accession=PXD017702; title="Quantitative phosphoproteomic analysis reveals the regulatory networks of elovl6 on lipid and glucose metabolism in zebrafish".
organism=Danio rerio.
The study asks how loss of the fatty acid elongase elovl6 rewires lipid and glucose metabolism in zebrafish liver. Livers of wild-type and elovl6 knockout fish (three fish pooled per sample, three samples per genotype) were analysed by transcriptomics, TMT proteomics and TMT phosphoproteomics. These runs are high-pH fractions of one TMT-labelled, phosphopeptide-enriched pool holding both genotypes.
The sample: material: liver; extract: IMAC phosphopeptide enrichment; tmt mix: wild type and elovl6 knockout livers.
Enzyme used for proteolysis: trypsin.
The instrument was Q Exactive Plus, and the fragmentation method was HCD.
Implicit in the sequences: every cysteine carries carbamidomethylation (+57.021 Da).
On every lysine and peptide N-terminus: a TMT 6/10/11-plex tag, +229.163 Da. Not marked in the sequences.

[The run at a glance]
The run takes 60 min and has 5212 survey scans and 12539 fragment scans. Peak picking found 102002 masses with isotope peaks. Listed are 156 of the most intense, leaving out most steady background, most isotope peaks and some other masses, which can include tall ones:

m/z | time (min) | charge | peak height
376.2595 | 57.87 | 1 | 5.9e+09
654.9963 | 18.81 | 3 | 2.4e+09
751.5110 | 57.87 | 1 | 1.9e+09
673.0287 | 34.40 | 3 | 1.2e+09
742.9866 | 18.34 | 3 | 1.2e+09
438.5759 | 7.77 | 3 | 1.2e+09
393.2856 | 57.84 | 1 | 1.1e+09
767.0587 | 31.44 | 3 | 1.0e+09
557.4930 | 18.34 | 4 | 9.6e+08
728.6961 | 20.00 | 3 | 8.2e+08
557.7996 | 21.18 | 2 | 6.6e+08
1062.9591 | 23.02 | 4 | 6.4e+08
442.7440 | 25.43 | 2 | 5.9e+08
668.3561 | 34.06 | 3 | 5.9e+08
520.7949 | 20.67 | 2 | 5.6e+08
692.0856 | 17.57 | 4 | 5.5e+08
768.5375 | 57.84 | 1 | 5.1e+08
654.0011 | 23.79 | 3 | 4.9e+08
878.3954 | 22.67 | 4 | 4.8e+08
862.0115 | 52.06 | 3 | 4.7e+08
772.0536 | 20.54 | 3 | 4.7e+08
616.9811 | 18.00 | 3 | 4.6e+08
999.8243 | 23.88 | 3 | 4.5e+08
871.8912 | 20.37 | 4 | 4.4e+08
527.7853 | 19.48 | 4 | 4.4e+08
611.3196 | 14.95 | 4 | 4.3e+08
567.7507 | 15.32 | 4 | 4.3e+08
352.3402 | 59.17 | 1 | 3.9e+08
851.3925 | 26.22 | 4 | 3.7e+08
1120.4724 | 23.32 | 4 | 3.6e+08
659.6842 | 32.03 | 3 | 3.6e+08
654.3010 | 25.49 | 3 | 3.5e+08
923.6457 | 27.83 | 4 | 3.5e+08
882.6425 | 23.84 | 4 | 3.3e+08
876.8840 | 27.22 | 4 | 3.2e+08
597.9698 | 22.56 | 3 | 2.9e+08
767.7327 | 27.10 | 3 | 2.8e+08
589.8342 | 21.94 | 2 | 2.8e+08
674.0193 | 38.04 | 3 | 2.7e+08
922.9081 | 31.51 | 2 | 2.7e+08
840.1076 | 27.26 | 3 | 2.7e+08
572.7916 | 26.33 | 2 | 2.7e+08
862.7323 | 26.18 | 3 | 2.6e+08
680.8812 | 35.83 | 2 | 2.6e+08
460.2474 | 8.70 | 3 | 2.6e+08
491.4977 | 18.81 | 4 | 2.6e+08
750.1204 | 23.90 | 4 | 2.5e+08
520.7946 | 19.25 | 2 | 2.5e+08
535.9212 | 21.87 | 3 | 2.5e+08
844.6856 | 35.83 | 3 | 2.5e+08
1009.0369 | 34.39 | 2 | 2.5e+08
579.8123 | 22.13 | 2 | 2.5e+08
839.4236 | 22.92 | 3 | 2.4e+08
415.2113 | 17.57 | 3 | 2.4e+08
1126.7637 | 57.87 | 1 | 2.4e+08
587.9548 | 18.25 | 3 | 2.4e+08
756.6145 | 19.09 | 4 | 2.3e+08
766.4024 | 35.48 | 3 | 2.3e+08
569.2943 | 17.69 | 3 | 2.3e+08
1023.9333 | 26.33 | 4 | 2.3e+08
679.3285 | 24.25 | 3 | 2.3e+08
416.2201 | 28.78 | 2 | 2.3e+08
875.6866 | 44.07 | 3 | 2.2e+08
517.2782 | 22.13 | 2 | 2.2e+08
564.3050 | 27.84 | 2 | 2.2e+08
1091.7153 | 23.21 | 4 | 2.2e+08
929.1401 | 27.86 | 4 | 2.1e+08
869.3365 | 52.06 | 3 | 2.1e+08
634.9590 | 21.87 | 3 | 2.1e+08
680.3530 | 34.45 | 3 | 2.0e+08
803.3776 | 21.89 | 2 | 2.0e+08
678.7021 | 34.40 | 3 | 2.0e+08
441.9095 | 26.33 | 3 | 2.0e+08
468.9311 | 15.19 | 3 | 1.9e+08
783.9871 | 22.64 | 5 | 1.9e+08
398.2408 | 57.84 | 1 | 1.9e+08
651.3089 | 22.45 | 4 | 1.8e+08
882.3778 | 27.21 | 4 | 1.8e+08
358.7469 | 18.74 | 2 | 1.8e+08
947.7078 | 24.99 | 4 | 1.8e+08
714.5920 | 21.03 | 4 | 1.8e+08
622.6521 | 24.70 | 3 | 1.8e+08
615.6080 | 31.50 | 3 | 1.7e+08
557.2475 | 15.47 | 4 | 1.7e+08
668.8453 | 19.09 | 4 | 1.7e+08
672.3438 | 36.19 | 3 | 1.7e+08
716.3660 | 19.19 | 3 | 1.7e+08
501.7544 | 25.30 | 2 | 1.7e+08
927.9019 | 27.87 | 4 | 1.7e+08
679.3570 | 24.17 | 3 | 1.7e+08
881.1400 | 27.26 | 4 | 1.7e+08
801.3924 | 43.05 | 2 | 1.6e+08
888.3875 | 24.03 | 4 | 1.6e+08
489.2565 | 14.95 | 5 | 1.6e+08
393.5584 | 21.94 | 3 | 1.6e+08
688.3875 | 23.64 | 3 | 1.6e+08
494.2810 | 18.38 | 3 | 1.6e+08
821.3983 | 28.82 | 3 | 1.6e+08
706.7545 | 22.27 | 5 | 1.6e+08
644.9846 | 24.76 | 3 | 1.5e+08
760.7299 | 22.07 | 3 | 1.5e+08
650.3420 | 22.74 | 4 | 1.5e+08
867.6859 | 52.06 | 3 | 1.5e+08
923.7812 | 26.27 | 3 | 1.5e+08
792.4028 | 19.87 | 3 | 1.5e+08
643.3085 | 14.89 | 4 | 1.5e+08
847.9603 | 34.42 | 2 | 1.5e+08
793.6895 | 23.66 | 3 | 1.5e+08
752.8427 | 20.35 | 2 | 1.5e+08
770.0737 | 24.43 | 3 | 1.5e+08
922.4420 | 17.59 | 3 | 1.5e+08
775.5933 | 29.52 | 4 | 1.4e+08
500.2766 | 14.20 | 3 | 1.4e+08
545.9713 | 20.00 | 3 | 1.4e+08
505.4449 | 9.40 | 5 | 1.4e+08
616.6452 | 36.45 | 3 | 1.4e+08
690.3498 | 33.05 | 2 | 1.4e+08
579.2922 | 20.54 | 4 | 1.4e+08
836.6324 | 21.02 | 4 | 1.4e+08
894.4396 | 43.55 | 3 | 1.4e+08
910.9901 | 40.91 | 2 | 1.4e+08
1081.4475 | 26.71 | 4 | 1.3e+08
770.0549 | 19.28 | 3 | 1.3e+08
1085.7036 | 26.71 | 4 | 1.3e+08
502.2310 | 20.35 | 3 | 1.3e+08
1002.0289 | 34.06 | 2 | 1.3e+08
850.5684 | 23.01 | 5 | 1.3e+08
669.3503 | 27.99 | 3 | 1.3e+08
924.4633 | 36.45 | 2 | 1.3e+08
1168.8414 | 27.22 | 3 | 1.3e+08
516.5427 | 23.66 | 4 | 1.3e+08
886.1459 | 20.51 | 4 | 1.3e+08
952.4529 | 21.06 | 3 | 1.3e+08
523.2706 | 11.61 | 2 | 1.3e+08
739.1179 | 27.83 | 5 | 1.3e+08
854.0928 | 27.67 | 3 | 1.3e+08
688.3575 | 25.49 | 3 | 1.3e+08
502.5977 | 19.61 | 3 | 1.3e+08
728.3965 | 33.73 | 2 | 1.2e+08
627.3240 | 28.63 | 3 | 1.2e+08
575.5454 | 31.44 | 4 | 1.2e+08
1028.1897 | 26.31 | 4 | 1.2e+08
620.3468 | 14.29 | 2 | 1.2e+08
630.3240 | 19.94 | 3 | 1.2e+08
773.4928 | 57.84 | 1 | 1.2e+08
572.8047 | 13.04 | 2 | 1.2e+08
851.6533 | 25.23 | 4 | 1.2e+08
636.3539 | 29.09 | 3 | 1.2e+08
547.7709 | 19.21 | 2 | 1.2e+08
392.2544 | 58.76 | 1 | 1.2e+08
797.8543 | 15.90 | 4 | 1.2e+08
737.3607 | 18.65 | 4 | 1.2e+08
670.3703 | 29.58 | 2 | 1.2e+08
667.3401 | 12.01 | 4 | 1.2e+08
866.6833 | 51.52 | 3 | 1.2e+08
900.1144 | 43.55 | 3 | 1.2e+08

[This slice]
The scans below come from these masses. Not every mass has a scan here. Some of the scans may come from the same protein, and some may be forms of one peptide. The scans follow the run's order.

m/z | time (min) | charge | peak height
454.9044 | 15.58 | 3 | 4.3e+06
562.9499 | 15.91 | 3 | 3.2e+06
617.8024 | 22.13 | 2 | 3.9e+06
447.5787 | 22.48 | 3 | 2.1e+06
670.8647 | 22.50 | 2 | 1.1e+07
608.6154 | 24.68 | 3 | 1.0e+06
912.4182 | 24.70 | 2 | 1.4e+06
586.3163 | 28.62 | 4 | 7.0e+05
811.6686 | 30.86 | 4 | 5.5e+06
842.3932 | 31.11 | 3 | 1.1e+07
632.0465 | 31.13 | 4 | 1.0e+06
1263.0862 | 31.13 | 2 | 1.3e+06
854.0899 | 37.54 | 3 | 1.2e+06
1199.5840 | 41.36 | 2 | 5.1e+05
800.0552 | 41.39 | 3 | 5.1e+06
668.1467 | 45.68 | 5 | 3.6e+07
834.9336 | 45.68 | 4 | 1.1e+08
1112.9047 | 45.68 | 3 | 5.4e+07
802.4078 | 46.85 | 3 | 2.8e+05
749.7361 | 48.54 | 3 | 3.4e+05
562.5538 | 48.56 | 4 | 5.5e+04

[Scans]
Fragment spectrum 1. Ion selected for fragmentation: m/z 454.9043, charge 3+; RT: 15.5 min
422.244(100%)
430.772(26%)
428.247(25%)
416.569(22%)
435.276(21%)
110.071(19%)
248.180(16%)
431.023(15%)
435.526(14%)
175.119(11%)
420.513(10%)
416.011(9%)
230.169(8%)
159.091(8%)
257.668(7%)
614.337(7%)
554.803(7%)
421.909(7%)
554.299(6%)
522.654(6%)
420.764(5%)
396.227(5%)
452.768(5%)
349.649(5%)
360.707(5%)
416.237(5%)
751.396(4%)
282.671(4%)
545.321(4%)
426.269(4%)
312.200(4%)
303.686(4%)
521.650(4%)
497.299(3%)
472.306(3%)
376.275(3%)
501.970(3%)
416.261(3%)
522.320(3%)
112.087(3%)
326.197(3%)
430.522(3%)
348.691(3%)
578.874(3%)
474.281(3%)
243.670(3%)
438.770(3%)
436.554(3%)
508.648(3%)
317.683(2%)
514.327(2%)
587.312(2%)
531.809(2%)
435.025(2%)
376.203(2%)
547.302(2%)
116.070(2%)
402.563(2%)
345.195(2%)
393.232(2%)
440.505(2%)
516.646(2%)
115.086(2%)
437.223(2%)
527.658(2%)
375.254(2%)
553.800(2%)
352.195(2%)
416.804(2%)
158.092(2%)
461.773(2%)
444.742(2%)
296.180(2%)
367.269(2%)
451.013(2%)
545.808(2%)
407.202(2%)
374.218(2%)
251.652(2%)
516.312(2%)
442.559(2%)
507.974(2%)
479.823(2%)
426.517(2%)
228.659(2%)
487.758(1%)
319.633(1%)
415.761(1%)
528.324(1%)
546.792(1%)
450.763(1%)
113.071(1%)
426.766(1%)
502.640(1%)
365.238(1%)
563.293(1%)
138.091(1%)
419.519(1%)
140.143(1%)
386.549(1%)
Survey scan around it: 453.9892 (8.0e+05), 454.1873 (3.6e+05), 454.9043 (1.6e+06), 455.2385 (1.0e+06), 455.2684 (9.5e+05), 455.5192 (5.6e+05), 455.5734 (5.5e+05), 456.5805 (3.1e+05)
Proposed peptide: QRHS[+79.9663]ALWR
Assignment confidence: 99%
Alternatives: -
Protein: Protein phosphatase Slingshot homolog 1 (si:ch211-203d1.3, A0A8M9PUK7)
Peak annotations: 110.071 immonium H, 112.087 immonium R-17, 158.092 y1-17, 159.091 immonium W, 175.119 y1, 230.169 cleaved tag, 257.668 b2^2+, 317.683 b3-17^2+, 326.197 b3^2+, 360.707 b4-98^2+, 376.203 y6-98^2+, 396.227 b5-98^2+, 422.244 p-98^3+, 452.768 b6-98^2+, 474.281 y3, 497.299 b2-17, 514.327 b2, 545.321 y4, 545.808 b7-98^2+, 614.337 y5-98, 751.396 y6-98

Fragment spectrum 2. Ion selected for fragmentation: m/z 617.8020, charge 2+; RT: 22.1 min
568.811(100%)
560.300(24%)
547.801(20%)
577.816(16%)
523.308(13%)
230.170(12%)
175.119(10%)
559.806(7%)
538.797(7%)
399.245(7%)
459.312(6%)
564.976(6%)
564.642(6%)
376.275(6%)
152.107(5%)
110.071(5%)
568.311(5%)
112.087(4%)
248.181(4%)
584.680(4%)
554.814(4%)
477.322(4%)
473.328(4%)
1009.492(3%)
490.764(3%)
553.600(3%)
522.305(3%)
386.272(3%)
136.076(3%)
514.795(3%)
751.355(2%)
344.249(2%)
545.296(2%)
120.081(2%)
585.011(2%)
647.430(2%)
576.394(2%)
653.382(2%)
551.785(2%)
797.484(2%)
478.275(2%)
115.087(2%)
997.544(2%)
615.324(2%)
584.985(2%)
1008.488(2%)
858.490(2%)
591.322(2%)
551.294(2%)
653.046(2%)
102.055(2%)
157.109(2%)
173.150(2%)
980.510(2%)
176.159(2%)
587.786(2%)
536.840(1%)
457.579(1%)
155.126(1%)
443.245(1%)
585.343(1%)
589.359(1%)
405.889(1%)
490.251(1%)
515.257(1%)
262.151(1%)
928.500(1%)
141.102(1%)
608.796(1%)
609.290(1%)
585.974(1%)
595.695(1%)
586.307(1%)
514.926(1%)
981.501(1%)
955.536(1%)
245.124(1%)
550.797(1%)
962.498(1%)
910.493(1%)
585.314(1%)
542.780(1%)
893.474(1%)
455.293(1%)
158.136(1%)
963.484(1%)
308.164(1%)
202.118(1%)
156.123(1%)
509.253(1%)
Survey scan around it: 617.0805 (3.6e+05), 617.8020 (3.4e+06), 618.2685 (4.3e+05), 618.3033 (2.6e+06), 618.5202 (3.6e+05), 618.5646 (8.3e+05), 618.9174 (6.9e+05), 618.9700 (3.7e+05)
Proposed peptide: RCS[+79.9663]LFSR
Assignment confidence: 80%
Alternatives: -
Protein: von Willebrand factor (vwf, E7F9Z1), if the peptide is right
Peak annotations: 112.087 immonium R-17, 120.081 immonium F, 157.109 y1-18, 175.119 y1, 230.170 cleaved tag, 245.124 y2-17, 262.151 y2, 386.272 b1, 522.305 y4, 568.811 p-98^2+, 591.322 y5-98, 608.796 p-18^2+, 609.290 p-17^2+, 615.324 b3-98, 751.355 y6-98, 962.498 b6-98

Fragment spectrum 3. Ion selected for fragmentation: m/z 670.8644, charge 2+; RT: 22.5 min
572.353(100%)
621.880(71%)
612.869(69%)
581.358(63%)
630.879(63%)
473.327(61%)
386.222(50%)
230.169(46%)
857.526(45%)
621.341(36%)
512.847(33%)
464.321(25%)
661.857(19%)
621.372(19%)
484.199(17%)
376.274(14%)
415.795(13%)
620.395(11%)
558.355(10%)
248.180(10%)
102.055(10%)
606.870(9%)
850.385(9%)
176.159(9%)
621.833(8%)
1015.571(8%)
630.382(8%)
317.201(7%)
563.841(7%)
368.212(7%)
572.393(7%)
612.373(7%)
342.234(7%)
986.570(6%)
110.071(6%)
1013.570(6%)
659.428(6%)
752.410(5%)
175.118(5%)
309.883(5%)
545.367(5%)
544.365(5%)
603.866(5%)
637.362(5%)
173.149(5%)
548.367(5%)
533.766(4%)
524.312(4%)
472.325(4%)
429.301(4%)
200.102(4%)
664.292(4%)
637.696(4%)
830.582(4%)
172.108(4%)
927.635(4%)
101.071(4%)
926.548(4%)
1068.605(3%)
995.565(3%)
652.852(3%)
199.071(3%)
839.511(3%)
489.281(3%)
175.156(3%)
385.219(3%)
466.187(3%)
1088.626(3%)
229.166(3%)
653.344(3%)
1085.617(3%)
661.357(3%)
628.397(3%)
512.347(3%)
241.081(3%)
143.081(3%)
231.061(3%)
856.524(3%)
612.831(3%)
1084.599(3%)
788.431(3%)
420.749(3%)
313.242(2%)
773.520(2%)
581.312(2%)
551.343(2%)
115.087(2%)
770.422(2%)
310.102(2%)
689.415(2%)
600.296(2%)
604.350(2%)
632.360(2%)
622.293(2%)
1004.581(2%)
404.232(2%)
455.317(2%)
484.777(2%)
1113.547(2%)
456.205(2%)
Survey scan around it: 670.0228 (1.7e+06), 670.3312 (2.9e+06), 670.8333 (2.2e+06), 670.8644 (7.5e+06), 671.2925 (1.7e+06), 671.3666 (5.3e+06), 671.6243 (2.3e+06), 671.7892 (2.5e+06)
Proposed peptide: SS[+79.9663]PTSVPK
Assignment confidence: 99%
Alternatives: -
Protein: Paxillin a isoform X1 (pxna, A0AC58JI50)
Peak annotations: 230.169 cleaved tag, 317.201 b1, 376.274 y1, 386.222 b2-98, 420.749 y6-17^2+, 455.317 y2-18, 456.205 a2, 466.187 b2-18, 473.327 y2, 484.199 b2, 572.393 y3, 621.880 p-98^2+, 659.428 y4, 661.857 p-18^2+, 664.292 b4-18, 770.422 b6-98, 839.511 y6-18, 850.385 b6-18, 857.526 y6, 926.548 y7-98

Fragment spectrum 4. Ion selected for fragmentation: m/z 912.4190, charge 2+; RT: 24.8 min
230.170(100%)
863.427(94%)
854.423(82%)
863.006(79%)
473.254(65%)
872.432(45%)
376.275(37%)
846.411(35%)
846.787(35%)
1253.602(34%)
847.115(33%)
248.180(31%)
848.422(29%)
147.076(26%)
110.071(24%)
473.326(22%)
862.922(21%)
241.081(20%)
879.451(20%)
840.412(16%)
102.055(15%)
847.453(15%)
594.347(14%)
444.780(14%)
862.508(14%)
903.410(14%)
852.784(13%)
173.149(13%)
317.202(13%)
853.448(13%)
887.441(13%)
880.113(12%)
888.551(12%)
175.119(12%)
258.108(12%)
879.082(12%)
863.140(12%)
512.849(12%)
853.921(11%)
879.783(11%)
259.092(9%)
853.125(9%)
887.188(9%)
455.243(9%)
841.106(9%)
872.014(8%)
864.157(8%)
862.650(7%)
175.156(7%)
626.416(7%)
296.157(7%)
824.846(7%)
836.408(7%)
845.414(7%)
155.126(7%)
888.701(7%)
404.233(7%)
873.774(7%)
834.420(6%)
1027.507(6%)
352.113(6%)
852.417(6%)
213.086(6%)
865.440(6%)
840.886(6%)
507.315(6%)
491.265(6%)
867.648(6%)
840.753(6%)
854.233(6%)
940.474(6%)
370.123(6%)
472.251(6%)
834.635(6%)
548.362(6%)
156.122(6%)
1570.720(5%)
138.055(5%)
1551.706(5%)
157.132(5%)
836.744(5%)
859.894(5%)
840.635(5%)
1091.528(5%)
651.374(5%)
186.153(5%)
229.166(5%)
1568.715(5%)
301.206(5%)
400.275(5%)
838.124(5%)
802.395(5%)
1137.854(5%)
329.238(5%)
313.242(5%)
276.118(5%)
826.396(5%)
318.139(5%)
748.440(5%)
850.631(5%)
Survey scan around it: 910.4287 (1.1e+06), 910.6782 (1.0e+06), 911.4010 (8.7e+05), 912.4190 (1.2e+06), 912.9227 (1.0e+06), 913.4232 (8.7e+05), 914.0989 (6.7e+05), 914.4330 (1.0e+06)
Proposed peptide: SSS[+79.9663]PESSCVSMK
Assignment confidence: 98%
Alternatives: -
Protein: NACHT, LRR and PYD domains-containing protein 3 isoform X1 (si:ch73-168d20.1, A0A8M3ANC0)
Peak annotations: 102.055 immonium E, 230.170 cleaved tag, 317.202 b1, 376.275 y1, 404.233 b2, 473.254 b3-98, 507.315 y2, 594.347 y3, 853.448 y5, 863.427 p-98^2+, 903.410 p-18^2+, 940.474 y6, 1027.507 y7, 1253.602 y9

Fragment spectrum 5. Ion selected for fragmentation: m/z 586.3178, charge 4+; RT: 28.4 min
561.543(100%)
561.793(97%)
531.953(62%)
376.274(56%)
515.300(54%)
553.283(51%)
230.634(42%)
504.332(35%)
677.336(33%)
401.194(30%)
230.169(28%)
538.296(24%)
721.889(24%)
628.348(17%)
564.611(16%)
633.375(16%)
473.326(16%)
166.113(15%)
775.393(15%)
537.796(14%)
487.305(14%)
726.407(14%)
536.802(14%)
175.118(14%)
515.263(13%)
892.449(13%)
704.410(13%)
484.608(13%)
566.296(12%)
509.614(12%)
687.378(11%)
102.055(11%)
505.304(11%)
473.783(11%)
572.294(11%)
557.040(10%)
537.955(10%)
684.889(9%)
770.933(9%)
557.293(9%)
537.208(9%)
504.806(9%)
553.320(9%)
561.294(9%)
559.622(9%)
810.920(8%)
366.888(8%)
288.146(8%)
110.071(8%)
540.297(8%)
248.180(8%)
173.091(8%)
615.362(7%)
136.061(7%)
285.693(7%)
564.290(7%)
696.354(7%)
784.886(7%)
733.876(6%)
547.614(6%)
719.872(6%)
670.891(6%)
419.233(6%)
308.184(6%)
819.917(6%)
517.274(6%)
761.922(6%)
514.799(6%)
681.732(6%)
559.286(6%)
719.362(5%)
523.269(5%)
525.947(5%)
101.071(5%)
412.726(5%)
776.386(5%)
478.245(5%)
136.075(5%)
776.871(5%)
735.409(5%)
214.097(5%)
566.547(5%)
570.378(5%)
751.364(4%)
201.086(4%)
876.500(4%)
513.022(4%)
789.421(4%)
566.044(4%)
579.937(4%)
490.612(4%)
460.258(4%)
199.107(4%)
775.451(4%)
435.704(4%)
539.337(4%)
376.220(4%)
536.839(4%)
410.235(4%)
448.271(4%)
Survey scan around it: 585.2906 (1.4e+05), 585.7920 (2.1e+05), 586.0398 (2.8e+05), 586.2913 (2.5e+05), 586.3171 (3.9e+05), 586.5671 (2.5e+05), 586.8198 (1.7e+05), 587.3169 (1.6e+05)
Proposed peptide: TEEKT[+79.9663]PEITAAEQK
Assignment confidence: 99%
Alternatives: -
Protein: Coatomer subunit beta' (copb2, Q6JWU7)
Peak annotations: 101.071 immonium Q, 102.055 immonium E, 230.169 cleaved tag, 308.184 y3-18^2+, 376.274 y1, 460.258 b2, 473.783 b4^2+, 487.305 y2-17, 504.332 y2, 515.300 b5-98^2+, 564.290 b5^2+, 615.362 y3-18, 633.375 y3, 677.336 b7^2+, 684.889 b8-98^2+, 687.378 y4-17, 704.410 y4, 733.876 b8^2+, 735.409 b9-98^2+, 770.933 b10-98^2+, 775.393 b9-18^2+, 775.451 y5, 810.920 b10-18^2+, 819.917 b10^2+, 876.500 y6

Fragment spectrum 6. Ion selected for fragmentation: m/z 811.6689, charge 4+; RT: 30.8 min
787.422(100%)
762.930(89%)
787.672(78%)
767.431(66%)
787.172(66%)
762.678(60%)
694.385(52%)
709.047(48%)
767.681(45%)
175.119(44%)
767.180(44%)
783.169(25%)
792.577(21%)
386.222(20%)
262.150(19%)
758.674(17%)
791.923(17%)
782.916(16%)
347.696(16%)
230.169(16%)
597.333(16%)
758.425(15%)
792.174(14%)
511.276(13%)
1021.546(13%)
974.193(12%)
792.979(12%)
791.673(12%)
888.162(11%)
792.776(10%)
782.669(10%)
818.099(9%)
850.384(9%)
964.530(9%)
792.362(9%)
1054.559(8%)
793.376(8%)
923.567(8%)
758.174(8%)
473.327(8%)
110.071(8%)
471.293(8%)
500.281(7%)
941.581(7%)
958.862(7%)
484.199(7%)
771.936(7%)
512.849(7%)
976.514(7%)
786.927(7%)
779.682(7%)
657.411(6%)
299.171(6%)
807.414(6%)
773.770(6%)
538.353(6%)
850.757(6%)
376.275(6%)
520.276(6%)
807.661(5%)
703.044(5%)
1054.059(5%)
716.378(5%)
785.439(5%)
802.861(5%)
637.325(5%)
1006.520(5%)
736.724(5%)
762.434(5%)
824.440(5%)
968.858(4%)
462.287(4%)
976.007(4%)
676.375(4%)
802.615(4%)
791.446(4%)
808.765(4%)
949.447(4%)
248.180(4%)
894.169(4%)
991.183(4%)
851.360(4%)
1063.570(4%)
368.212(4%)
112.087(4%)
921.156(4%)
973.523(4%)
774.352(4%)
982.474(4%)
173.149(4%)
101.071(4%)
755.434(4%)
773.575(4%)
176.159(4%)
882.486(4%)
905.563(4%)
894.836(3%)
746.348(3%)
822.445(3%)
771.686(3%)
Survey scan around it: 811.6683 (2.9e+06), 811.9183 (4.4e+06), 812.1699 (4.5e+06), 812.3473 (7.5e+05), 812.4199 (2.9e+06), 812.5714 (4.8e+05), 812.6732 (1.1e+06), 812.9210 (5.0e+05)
Proposed peptide: SS[+79.9663]PKTPPRRPIPIS[+79.9663]ECQPPPIDR
Assignment confidence: 60%
Alternatives: S[+79.9663]SPKTPPRRPIPIS[+79.9663]ECQPPPIDR (prob. 20%); SS[+79.9663]PKT[+79.9663]PPRRPIPISECQPPPIDR (prob. 5%)
Protein: GRB2-associated-binding protein 1 isoform X1 (gab1, A0A8M6YUV9)
Peak annotations, assuming the first: 101.071 immonium Q, 112.087 immonium R-17, 175.119 y1, 230.169 cleaved tag, 299.171 y5^2+, 347.696 y6^2+, 386.222 b2-98, 471.293 b5-98^2+, 484.199 b2, 500.281 y4, 511.276 b5-18^2+, 520.276 b5^2+, 597.333 y5, 676.375 y6-18, 694.385 y6, 787.172 p-98^4+, 787.422 p-98^4+ iso1, 787.672 p-98^4+ iso2, 792.362 y13-18^2+, 807.414 p-17^4+, 807.661 p-17^4+ iso1, 822.445 y7, 850.757 b17^3+, 941.581 b5-98, 982.474 y8, 1021.546 b5-18, 1054.059 y18-98^2+, 1054.559 y18-98^2+ iso1

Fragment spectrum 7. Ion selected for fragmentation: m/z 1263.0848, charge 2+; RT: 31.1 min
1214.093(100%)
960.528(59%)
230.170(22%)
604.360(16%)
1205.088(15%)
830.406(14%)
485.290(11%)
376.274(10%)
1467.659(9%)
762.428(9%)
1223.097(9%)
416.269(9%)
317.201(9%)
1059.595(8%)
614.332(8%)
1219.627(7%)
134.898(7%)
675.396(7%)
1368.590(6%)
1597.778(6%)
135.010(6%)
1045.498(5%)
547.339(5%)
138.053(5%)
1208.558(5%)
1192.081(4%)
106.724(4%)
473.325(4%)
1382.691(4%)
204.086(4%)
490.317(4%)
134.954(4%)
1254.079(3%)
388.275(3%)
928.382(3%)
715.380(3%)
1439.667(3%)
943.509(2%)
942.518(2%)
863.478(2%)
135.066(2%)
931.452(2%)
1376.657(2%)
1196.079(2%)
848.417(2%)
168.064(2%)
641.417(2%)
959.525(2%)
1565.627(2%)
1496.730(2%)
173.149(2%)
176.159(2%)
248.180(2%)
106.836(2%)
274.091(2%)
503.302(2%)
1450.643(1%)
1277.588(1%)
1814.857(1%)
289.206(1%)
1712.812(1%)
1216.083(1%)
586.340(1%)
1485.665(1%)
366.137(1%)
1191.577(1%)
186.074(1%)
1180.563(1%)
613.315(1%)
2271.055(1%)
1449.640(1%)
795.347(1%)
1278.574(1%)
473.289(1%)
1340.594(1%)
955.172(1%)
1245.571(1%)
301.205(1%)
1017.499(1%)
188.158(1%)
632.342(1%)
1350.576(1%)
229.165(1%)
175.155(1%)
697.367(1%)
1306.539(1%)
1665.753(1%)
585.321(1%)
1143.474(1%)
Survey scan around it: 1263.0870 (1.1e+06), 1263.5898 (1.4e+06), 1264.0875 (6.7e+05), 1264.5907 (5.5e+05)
Proposed peptide: SVSET[+79.9663]DTNYCVPTSAGGNK
Assignment confidence: 80%
Alternatives: SVS[+79.9663]ETDTNYCVPTSAGGNK (prob. 20%)
Protein: GRB2-associated-binding protein 1 isoform X1 (gab1, A0A8M6YUV9)
Peak annotations, assuming the first: 230.170 cleaved tag, 289.206 a1, 317.201 b1, 376.274 y1, 388.275 a2, 416.269 b2, 473.289 y2-17, 485.290 b3-18, 490.317 y2, 503.302 b3, 547.339 y3, 604.360 y4, 614.332 b4-18, 632.342 b4, 675.396 y5, 715.380 b5-98, 762.428 y6, 795.347 b5-18, 830.406 b6-98, 863.478 y7, 928.382 b6, 931.452 b7-98, 942.518 y8-18, 943.509 y8-17, 960.528 y8, 1045.498 b8-98, 1059.595 y9, 1143.474 b8, 1208.558 b9-98, 1214.093 p-98^2+, 1219.627 y10, 1254.079 p-18^2+, 1306.539 b9, 1368.590 b10-98, 1382.691 y11, 1467.659 b11-98, 1496.730 y12, 1565.627 b11, 1597.778 y13, 1665.753 b13-98, 1712.812 y14

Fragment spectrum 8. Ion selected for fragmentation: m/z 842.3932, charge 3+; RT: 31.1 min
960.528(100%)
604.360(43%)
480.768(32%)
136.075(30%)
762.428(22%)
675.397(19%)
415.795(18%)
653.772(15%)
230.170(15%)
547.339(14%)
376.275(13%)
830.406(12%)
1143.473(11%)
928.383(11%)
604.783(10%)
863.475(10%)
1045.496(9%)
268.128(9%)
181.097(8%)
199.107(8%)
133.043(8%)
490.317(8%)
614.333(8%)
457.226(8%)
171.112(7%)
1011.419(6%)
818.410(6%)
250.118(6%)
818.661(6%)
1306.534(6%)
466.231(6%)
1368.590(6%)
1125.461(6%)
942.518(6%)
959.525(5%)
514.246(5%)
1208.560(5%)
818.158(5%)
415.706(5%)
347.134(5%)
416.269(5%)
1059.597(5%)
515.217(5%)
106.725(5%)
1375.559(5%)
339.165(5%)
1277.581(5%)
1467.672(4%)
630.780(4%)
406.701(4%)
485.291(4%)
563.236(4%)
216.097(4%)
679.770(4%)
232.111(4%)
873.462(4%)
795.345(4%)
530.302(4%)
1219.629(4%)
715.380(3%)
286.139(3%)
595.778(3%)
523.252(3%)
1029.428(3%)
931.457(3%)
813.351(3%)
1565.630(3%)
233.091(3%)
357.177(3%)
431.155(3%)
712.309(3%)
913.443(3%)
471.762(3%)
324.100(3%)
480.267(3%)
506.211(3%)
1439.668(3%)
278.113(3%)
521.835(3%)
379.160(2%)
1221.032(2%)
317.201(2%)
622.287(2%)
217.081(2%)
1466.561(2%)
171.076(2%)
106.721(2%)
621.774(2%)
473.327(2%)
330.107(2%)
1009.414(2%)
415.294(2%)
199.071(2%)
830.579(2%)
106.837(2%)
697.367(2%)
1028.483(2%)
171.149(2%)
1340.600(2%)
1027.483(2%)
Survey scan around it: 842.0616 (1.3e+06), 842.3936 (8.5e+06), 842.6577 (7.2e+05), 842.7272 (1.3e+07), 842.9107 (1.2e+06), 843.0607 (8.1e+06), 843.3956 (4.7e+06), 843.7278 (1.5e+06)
Proposed peptide: SVS[+79.9663]ETDTNYCVPTSAGGNK
Assignment confidence: 99%
Alternatives: -
Protein: GRB2-associated-binding protein 1 isoform X1 (gab1, A0A8M6YUV9)
Peak annotations: 133.043 immonium C(cam), 136.075 immonium Y, 171.112 int PT-28, 181.097 int PT-18, 199.071 int TD-18, 199.107 int PT, 216.097 int TN, 217.081 int TD, 230.170 cleaved tag, 250.118 int NY-28, 268.128 int PTS-18, 278.113 int NY, 286.139 int PTS, 317.201 b1, 324.100 int YC, 357.177 int PTSA, 376.275 y1, 379.160 int TNY, 416.269 b2, 471.762 y8-18^2+, 480.768 y8^2+, 485.291 b3-98, 490.317 y2, 530.302 y9^2+, 547.339 y3, 604.360 y4, 614.333 b4-98, 675.397 y5, 712.309 b4, 715.380 b5-98, 762.428 y6, 795.345 b5-18, 813.351 b5, 830.406 b6-98, 863.475 y7, 928.383 b6, 931.457 b7-98, 942.518 y8-18, 960.528 y8, 1011.419 b7-18, 1029.428 b7, 1045.496 b8-98, 1059.597 y9, 1125.461 b8-18, 1143.473 b8, 1208.560 b9-98, 1219.629 y10, 1306.534 b9, 1368.590 b10-98, 1466.561 b10, 1565.630 b11

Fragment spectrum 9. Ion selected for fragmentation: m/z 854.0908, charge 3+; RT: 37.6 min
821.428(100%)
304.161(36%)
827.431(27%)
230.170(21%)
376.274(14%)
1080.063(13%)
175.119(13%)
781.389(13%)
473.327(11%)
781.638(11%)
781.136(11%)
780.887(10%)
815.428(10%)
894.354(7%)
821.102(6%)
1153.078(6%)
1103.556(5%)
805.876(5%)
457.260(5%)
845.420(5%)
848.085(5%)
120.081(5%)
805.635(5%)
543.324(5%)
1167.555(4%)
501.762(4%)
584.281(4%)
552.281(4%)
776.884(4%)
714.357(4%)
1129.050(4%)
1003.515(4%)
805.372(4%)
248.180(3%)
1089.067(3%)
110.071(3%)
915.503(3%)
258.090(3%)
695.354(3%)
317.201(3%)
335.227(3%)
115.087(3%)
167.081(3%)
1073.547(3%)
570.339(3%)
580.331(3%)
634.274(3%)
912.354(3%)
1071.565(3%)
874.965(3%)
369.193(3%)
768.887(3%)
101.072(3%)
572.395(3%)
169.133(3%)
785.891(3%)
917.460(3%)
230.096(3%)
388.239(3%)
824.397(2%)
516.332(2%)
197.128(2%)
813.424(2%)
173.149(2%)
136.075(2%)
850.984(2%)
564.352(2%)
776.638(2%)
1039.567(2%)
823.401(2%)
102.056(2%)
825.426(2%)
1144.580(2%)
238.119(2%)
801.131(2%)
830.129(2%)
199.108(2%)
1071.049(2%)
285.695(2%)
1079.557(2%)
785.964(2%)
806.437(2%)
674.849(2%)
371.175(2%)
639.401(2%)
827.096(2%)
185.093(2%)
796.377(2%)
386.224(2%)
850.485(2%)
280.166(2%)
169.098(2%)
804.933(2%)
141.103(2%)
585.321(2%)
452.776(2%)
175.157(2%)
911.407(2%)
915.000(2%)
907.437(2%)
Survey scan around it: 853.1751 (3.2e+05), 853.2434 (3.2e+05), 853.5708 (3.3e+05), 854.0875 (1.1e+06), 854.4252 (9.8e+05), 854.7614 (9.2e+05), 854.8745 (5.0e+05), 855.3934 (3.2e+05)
Proposed peptide: SAS[+79.9663]QEVLSTVKEESQDER
Assignment confidence: 99%
Alternatives: -
Protein: Phosphatidylinositol-4-phosphate 5-kinase, type I, beta a isoform X1 (pip5k1ba, A0AC58GJM7)
Peak annotations: 101.072 immonium Q, 102.056 immonium E, 175.119 y1, 230.170 cleaved tag, 304.161 y2, 317.201 b1, 388.239 b2, 457.260 b3-98, 585.321 b4-98, 634.274 y5, 674.849 y9^2+, 714.357 b5-98, 768.887 y11^2+, 785.964 b11-98^2+, 813.424 b6-98, 821.428 p-98^3+, 825.426 y12^2+, 848.085 p-18^3+, 850.485 b12-98^2+, 850.984 b12-98^2+ iso1, 874.965 y13^2+, 911.407 b6, 915.000 b13-98^2+, 915.503 b13-98^2+ iso1, 1003.515 y15^2+, 1073.547 y17-98^2+, 1080.063 b16-98^2+, 1129.050 b16^2+, 1144.580 b17-98^2+

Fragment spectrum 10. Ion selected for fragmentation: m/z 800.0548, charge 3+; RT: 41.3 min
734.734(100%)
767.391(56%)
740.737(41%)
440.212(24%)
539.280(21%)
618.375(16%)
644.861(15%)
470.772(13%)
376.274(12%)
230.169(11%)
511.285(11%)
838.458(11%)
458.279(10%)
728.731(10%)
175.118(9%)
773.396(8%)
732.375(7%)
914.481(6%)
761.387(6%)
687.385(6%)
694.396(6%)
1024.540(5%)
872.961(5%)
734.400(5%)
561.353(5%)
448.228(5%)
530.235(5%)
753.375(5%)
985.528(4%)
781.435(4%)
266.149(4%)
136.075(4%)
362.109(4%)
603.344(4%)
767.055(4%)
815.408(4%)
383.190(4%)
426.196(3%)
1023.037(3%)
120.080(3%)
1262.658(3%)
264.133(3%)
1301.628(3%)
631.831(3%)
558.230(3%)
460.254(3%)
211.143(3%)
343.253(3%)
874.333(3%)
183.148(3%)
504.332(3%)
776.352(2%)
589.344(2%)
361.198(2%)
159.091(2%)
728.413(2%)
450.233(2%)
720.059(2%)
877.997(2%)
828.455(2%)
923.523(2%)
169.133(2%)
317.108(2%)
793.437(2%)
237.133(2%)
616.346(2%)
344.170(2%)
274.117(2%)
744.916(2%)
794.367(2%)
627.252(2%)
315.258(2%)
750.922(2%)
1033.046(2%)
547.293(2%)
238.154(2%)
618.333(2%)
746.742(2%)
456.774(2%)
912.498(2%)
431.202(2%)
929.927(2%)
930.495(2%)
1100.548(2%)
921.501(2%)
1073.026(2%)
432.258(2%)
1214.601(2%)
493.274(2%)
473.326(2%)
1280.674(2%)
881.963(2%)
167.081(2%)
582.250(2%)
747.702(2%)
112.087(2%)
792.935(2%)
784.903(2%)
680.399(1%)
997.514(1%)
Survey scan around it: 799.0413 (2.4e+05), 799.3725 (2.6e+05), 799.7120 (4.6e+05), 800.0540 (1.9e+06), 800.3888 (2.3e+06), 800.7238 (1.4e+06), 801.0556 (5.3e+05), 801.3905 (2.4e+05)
Proposed peptide: LDTGAPRPPAT[+79.9663]VT[+79.9663]NAVSWR
Assignment confidence: 99%
Alternatives: -
Protein: AP-1 complex subunit mu-1 (ap1m1, A0A0R4IRS1)
Peak annotations: 112.087 immonium R-17, 159.091 immonium W, 175.118 y1, 230.169 cleaved tag, 266.149 int PPA, 315.258 a1, 343.253 b1, 344.170 y2-17, 361.198 y2, 431.202 y3-17, 448.228 y3, 458.279 b2, 470.772 b7^2+, 547.293 y4, 603.344 b10^2+, 616.346 b4, 618.333 y5, 644.861 b11-98^2+, 687.385 b5, 694.396 b12-98^2+, 732.375 y6, 767.391 p-98^3+, 784.903 b13-98^2+, 815.408 y7-98, 914.481 y8-98

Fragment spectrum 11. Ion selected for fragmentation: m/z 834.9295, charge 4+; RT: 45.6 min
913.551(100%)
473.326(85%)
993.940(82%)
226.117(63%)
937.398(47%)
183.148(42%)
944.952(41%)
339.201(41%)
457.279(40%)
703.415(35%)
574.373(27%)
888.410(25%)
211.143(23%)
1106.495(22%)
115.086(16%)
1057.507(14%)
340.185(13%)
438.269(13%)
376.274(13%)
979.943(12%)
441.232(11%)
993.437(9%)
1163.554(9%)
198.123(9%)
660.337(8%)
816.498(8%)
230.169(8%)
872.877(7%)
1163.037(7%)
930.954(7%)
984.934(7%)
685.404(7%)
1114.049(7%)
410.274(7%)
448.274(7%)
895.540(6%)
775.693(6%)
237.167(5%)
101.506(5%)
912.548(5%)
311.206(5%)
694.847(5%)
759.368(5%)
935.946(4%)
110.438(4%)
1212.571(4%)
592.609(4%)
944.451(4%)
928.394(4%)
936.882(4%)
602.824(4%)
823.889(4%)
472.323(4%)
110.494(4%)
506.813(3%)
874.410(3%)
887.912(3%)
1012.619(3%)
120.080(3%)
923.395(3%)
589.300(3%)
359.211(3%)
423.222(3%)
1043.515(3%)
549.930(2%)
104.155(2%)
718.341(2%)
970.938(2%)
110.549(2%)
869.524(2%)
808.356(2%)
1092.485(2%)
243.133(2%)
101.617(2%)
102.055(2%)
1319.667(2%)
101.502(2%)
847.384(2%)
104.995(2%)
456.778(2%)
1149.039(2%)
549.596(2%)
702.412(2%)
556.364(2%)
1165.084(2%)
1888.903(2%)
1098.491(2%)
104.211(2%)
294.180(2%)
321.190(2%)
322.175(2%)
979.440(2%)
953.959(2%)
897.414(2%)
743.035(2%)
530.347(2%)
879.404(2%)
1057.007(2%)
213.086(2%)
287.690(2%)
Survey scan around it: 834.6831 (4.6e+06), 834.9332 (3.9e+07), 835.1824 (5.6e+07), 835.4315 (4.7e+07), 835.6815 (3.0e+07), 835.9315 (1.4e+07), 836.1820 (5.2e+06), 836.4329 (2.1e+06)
Proposed peptide: ETEEEKDS[+79.9663]EEEIPQLVPIETPK
Assignment confidence: 99%
Alternatives: -
Protein: Ribosomal L1 domain-containing protein 1 (rsl1d1, F1R8M8)
Peak annotations: 102.055 immonium E, 183.148 int IP-28, 198.123 int PQ-28, 211.143 int IP, 226.117 int PQ, 230.169 cleaved tag, 237.167 y2^2+, 243.133 int EI, 287.690 y3^2+, 322.175 int EIP-18, 339.201 int IPQ, 340.185 int EIP, 359.211 b1, 376.274 y1, 438.269 int PQLV, 441.232 int PIET, 448.274 y6-18^2+, 457.279 y6^2+, 473.326 y2, 506.813 y7^2+, 556.364 y3-18, 574.373 y3, 589.300 b3, 602.824 b6^2+, 660.337 b7^2+, 685.404 y4-18, 694.847 b8-98^2+, 703.415 y4, 718.341 b4, 759.368 b9-98^2+, 808.356 b9^2+, 816.498 y5, 823.889 b10-98^2+, 847.384 b5, 872.877 b10^2+, 888.410 b11-98^2+, 895.540 y6-18, 913.551 y6, 928.394 b11-18^2+, 937.398 b11^2+, 944.952 b12-98^2+, 984.934 b12-18^2+, 993.940 b12^2+, 1012.619 y7, 1057.507 b14-98^2+, 1106.495 b14^2+, 1114.049 b15-98^2+, 1163.037 b15^2+, 1212.571 b16^2+, 1319.667 b7, 1888.903 b12-98

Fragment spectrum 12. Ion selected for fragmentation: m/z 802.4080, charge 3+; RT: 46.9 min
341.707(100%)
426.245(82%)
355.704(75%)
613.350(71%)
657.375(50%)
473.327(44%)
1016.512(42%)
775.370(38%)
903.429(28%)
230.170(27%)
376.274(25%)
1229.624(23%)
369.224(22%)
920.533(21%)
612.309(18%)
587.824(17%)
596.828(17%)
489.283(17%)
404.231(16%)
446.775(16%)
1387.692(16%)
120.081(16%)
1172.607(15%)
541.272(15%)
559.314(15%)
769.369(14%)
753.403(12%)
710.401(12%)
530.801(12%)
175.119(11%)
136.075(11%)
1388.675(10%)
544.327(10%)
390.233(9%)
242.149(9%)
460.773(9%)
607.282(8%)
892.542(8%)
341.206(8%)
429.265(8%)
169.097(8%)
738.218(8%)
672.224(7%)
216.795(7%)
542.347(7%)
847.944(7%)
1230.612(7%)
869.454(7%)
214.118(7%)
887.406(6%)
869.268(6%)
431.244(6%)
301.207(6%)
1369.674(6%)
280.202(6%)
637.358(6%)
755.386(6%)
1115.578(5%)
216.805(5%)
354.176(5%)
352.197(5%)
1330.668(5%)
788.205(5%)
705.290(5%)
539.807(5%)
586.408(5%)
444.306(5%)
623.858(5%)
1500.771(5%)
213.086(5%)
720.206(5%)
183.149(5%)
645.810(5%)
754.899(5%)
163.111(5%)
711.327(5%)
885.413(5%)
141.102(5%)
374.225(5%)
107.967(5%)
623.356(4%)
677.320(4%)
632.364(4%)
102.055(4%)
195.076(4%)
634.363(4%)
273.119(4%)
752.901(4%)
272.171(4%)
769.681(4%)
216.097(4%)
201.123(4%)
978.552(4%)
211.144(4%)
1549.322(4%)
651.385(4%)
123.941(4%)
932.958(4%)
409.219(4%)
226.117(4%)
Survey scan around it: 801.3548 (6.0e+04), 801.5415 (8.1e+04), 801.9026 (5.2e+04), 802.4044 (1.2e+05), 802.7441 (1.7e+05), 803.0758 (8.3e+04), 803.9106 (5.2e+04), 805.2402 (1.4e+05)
Proposed peptide: GSGLS[+79.9663]PPLGTGGVLQYADGPPR
Assignment confidence: 99%
Alternatives: -
Protein: Histone-lysine N-methyltransferase, H3 lysine-79 specific isoform X1 (dot1l, A0AC58II20)
Peak annotations: 136.075 immonium Y, 175.119 y1, 214.118 int GGV, 216.097 int GTG, 230.170 cleaved tag, 272.171 y2, 273.119 int GTGG, 352.197 y3-17, 369.224 y3, 374.225 b2, 409.219 y4-17, 426.245 y4, 431.244 b3, 541.272 y5, 544.327 b4, 612.309 y6, 613.350 b5-98, 710.401 b6-98, 711.327 b5, 775.370 y7, 847.944 y17^2+, 885.413 y8-18, 903.429 y8, 920.533 b8-98, 1016.512 y9, 1115.578 y10, 1172.607 y11, 1229.624 y12, 1330.668 y13, 1369.674 y14-18, 1387.692 y14, 1500.771 y15

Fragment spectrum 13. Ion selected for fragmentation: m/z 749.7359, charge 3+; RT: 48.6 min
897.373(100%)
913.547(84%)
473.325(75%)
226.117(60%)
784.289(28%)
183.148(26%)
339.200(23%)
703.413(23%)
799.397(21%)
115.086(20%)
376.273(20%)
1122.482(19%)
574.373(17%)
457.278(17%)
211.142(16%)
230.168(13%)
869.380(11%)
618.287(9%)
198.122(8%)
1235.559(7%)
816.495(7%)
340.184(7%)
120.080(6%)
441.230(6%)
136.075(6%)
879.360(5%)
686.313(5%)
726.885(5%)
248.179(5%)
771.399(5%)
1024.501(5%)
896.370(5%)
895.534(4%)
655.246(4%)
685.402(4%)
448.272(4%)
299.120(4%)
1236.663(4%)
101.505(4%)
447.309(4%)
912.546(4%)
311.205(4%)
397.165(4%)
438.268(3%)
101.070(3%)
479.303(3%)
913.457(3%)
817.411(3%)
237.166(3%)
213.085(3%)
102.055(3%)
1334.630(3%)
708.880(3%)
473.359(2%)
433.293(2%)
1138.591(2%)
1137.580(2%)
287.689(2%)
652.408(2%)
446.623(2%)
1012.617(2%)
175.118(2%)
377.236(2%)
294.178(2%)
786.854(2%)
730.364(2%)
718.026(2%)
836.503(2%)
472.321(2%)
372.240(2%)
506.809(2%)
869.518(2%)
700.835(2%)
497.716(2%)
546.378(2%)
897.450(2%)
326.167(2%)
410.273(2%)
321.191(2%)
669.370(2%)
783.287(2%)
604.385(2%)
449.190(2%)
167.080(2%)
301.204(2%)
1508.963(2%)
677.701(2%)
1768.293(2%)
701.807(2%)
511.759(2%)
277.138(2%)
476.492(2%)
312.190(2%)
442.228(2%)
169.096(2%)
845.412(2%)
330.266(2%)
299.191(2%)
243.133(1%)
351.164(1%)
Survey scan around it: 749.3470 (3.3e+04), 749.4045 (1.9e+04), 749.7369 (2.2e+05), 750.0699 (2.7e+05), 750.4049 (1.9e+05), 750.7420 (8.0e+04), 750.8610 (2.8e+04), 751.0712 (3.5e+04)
Relative to scan 11, the neutral mass is about 1089.50 Da lighter. The peaks in common include scan 11's y3, y3^2+, y4, y5, y6, y6^2+, y7 and y7^2+.
Proposed peptide: S[+79.9663]EEEIPQLVPIETPK
Assignment confidence: 99%
Alternatives: -
Protein: Ribosomal L1 domain-containing protein 1 (rsl1d1, F1R8M8)
Peak annotations: 101.070 immonium Q, 102.055 immonium E, 183.148 int IP-28, 198.122 int PQ-28, 211.142 int IP, 226.117 int PQ, 230.168 cleaved tag, 237.166 y2^2+, 243.133 int EI, 287.689 y3^2+, 339.200 int IPQ, 340.184 int EIP, 376.273 y1, 397.165 b1, 438.268 int PQLV, 441.230 int PIET, 448.272 y6-18^2+, 457.278 y6^2+, 473.325 y2, 506.809 y7^2+, 574.373 y3, 655.246 b3, 685.402 y4-18, 686.313 b4-98, 703.413 y4, 784.289 b4, 799.397 b5-98, 816.495 y5, 869.380 a5, 879.360 b5-18, 895.534 y6-18, 897.373 b5, 913.547 y6, 1012.617 y7, 1024.501 b7-98, 1122.482 b7, 1137.580 b8-98, 1138.591 b8-98 iso1, 1235.559 b8, 1236.663 b9-98, 1334.630 b9

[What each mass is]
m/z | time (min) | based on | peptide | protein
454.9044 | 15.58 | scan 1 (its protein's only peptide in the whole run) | QRHS[+79.9663]ALWR | si:ch211-203d1.3 (rests on one peptide)
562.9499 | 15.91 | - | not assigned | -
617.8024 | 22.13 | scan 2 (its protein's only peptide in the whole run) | RCS[+79.9663]LFSR (uncertain) | vwf, if the peptide is right (rests on one peptide)
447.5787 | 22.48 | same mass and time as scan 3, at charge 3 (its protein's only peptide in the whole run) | SS[+79.9663]PTSVPK | pxna (rests on one peptide)
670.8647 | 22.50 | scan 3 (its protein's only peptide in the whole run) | SS[+79.9663]PTSVPK | pxna (rests on one peptide)
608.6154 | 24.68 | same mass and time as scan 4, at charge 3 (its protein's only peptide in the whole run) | SSS[+79.9663]PESSCVSMK | si:ch73-168d20.1 (rests on one peptide)
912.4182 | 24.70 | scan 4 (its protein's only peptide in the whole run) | SSS[+79.9663]PESSCVSMK | si:ch73-168d20.1 (rests on one peptide)
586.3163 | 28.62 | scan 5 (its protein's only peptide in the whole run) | TEEKT[+79.9663]PEITAAEQK | copb2 (rests on one peptide)
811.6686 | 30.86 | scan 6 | SS[+79.9663]PKTPPRRPIPIS[+79.9663]ECQPPPIDR (site uncertain) | gab1
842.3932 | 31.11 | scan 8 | SVS[+79.9663]ETDTNYCVPTSAGGNK | gab1
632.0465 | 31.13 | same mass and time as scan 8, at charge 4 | SVS[+79.9663]ETDTNYCVPTSAGGNK | gab1
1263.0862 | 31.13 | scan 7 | SVSET[+79.9663]DTNYCVPTSAGGNK (site uncertain) | gab1
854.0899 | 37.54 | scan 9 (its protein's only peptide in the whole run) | SAS[+79.9663]QEVLSTVKEESQDER | pip5k1ba (rests on one peptide)
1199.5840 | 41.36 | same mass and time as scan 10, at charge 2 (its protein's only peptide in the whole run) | LDTGAPRPPAT[+79.9663]VT[+79.9663]NAVSWR | ap1m1 (rests on one peptide)
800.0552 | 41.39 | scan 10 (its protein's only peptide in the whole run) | LDTGAPRPPAT[+79.9663]VT[+79.9663]NAVSWR | ap1m1 (rests on one peptide)
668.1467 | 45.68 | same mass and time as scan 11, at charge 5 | ETEEEKDS[+79.9663]EEEIPQLVPIETPK | rsl1d1
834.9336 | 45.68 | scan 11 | ETEEEKDS[+79.9663]EEEIPQLVPIETPK | rsl1d1
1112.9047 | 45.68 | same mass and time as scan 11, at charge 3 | ETEEEKDS[+79.9663]EEEIPQLVPIETPK | rsl1d1
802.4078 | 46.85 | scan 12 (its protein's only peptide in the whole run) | GSGLS[+79.9663]PPLGTGGVLQYADGPPR | dot1l (rests on one peptide)
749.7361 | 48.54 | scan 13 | S[+79.9663]EEEIPQLVPIETPK | rsl1d1
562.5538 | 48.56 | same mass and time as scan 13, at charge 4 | S[+79.9663]EEEIPQLVPIETPK | rsl1d1

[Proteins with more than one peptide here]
- Scans 6, 7 and 8: 2 peptides of GRB2-associated-binding protein 1 isoform X1 (gab1, A0A8M6YUV9). These scans cover residues 408-426 and 547-569 of its 770 residues.
- Scans 11 and 13: 2 peptides of Ribosomal L1 domain-containing protein 1 (rsl1d1, F1R8M8). These scans cover residues 296-317 of its 373 residues.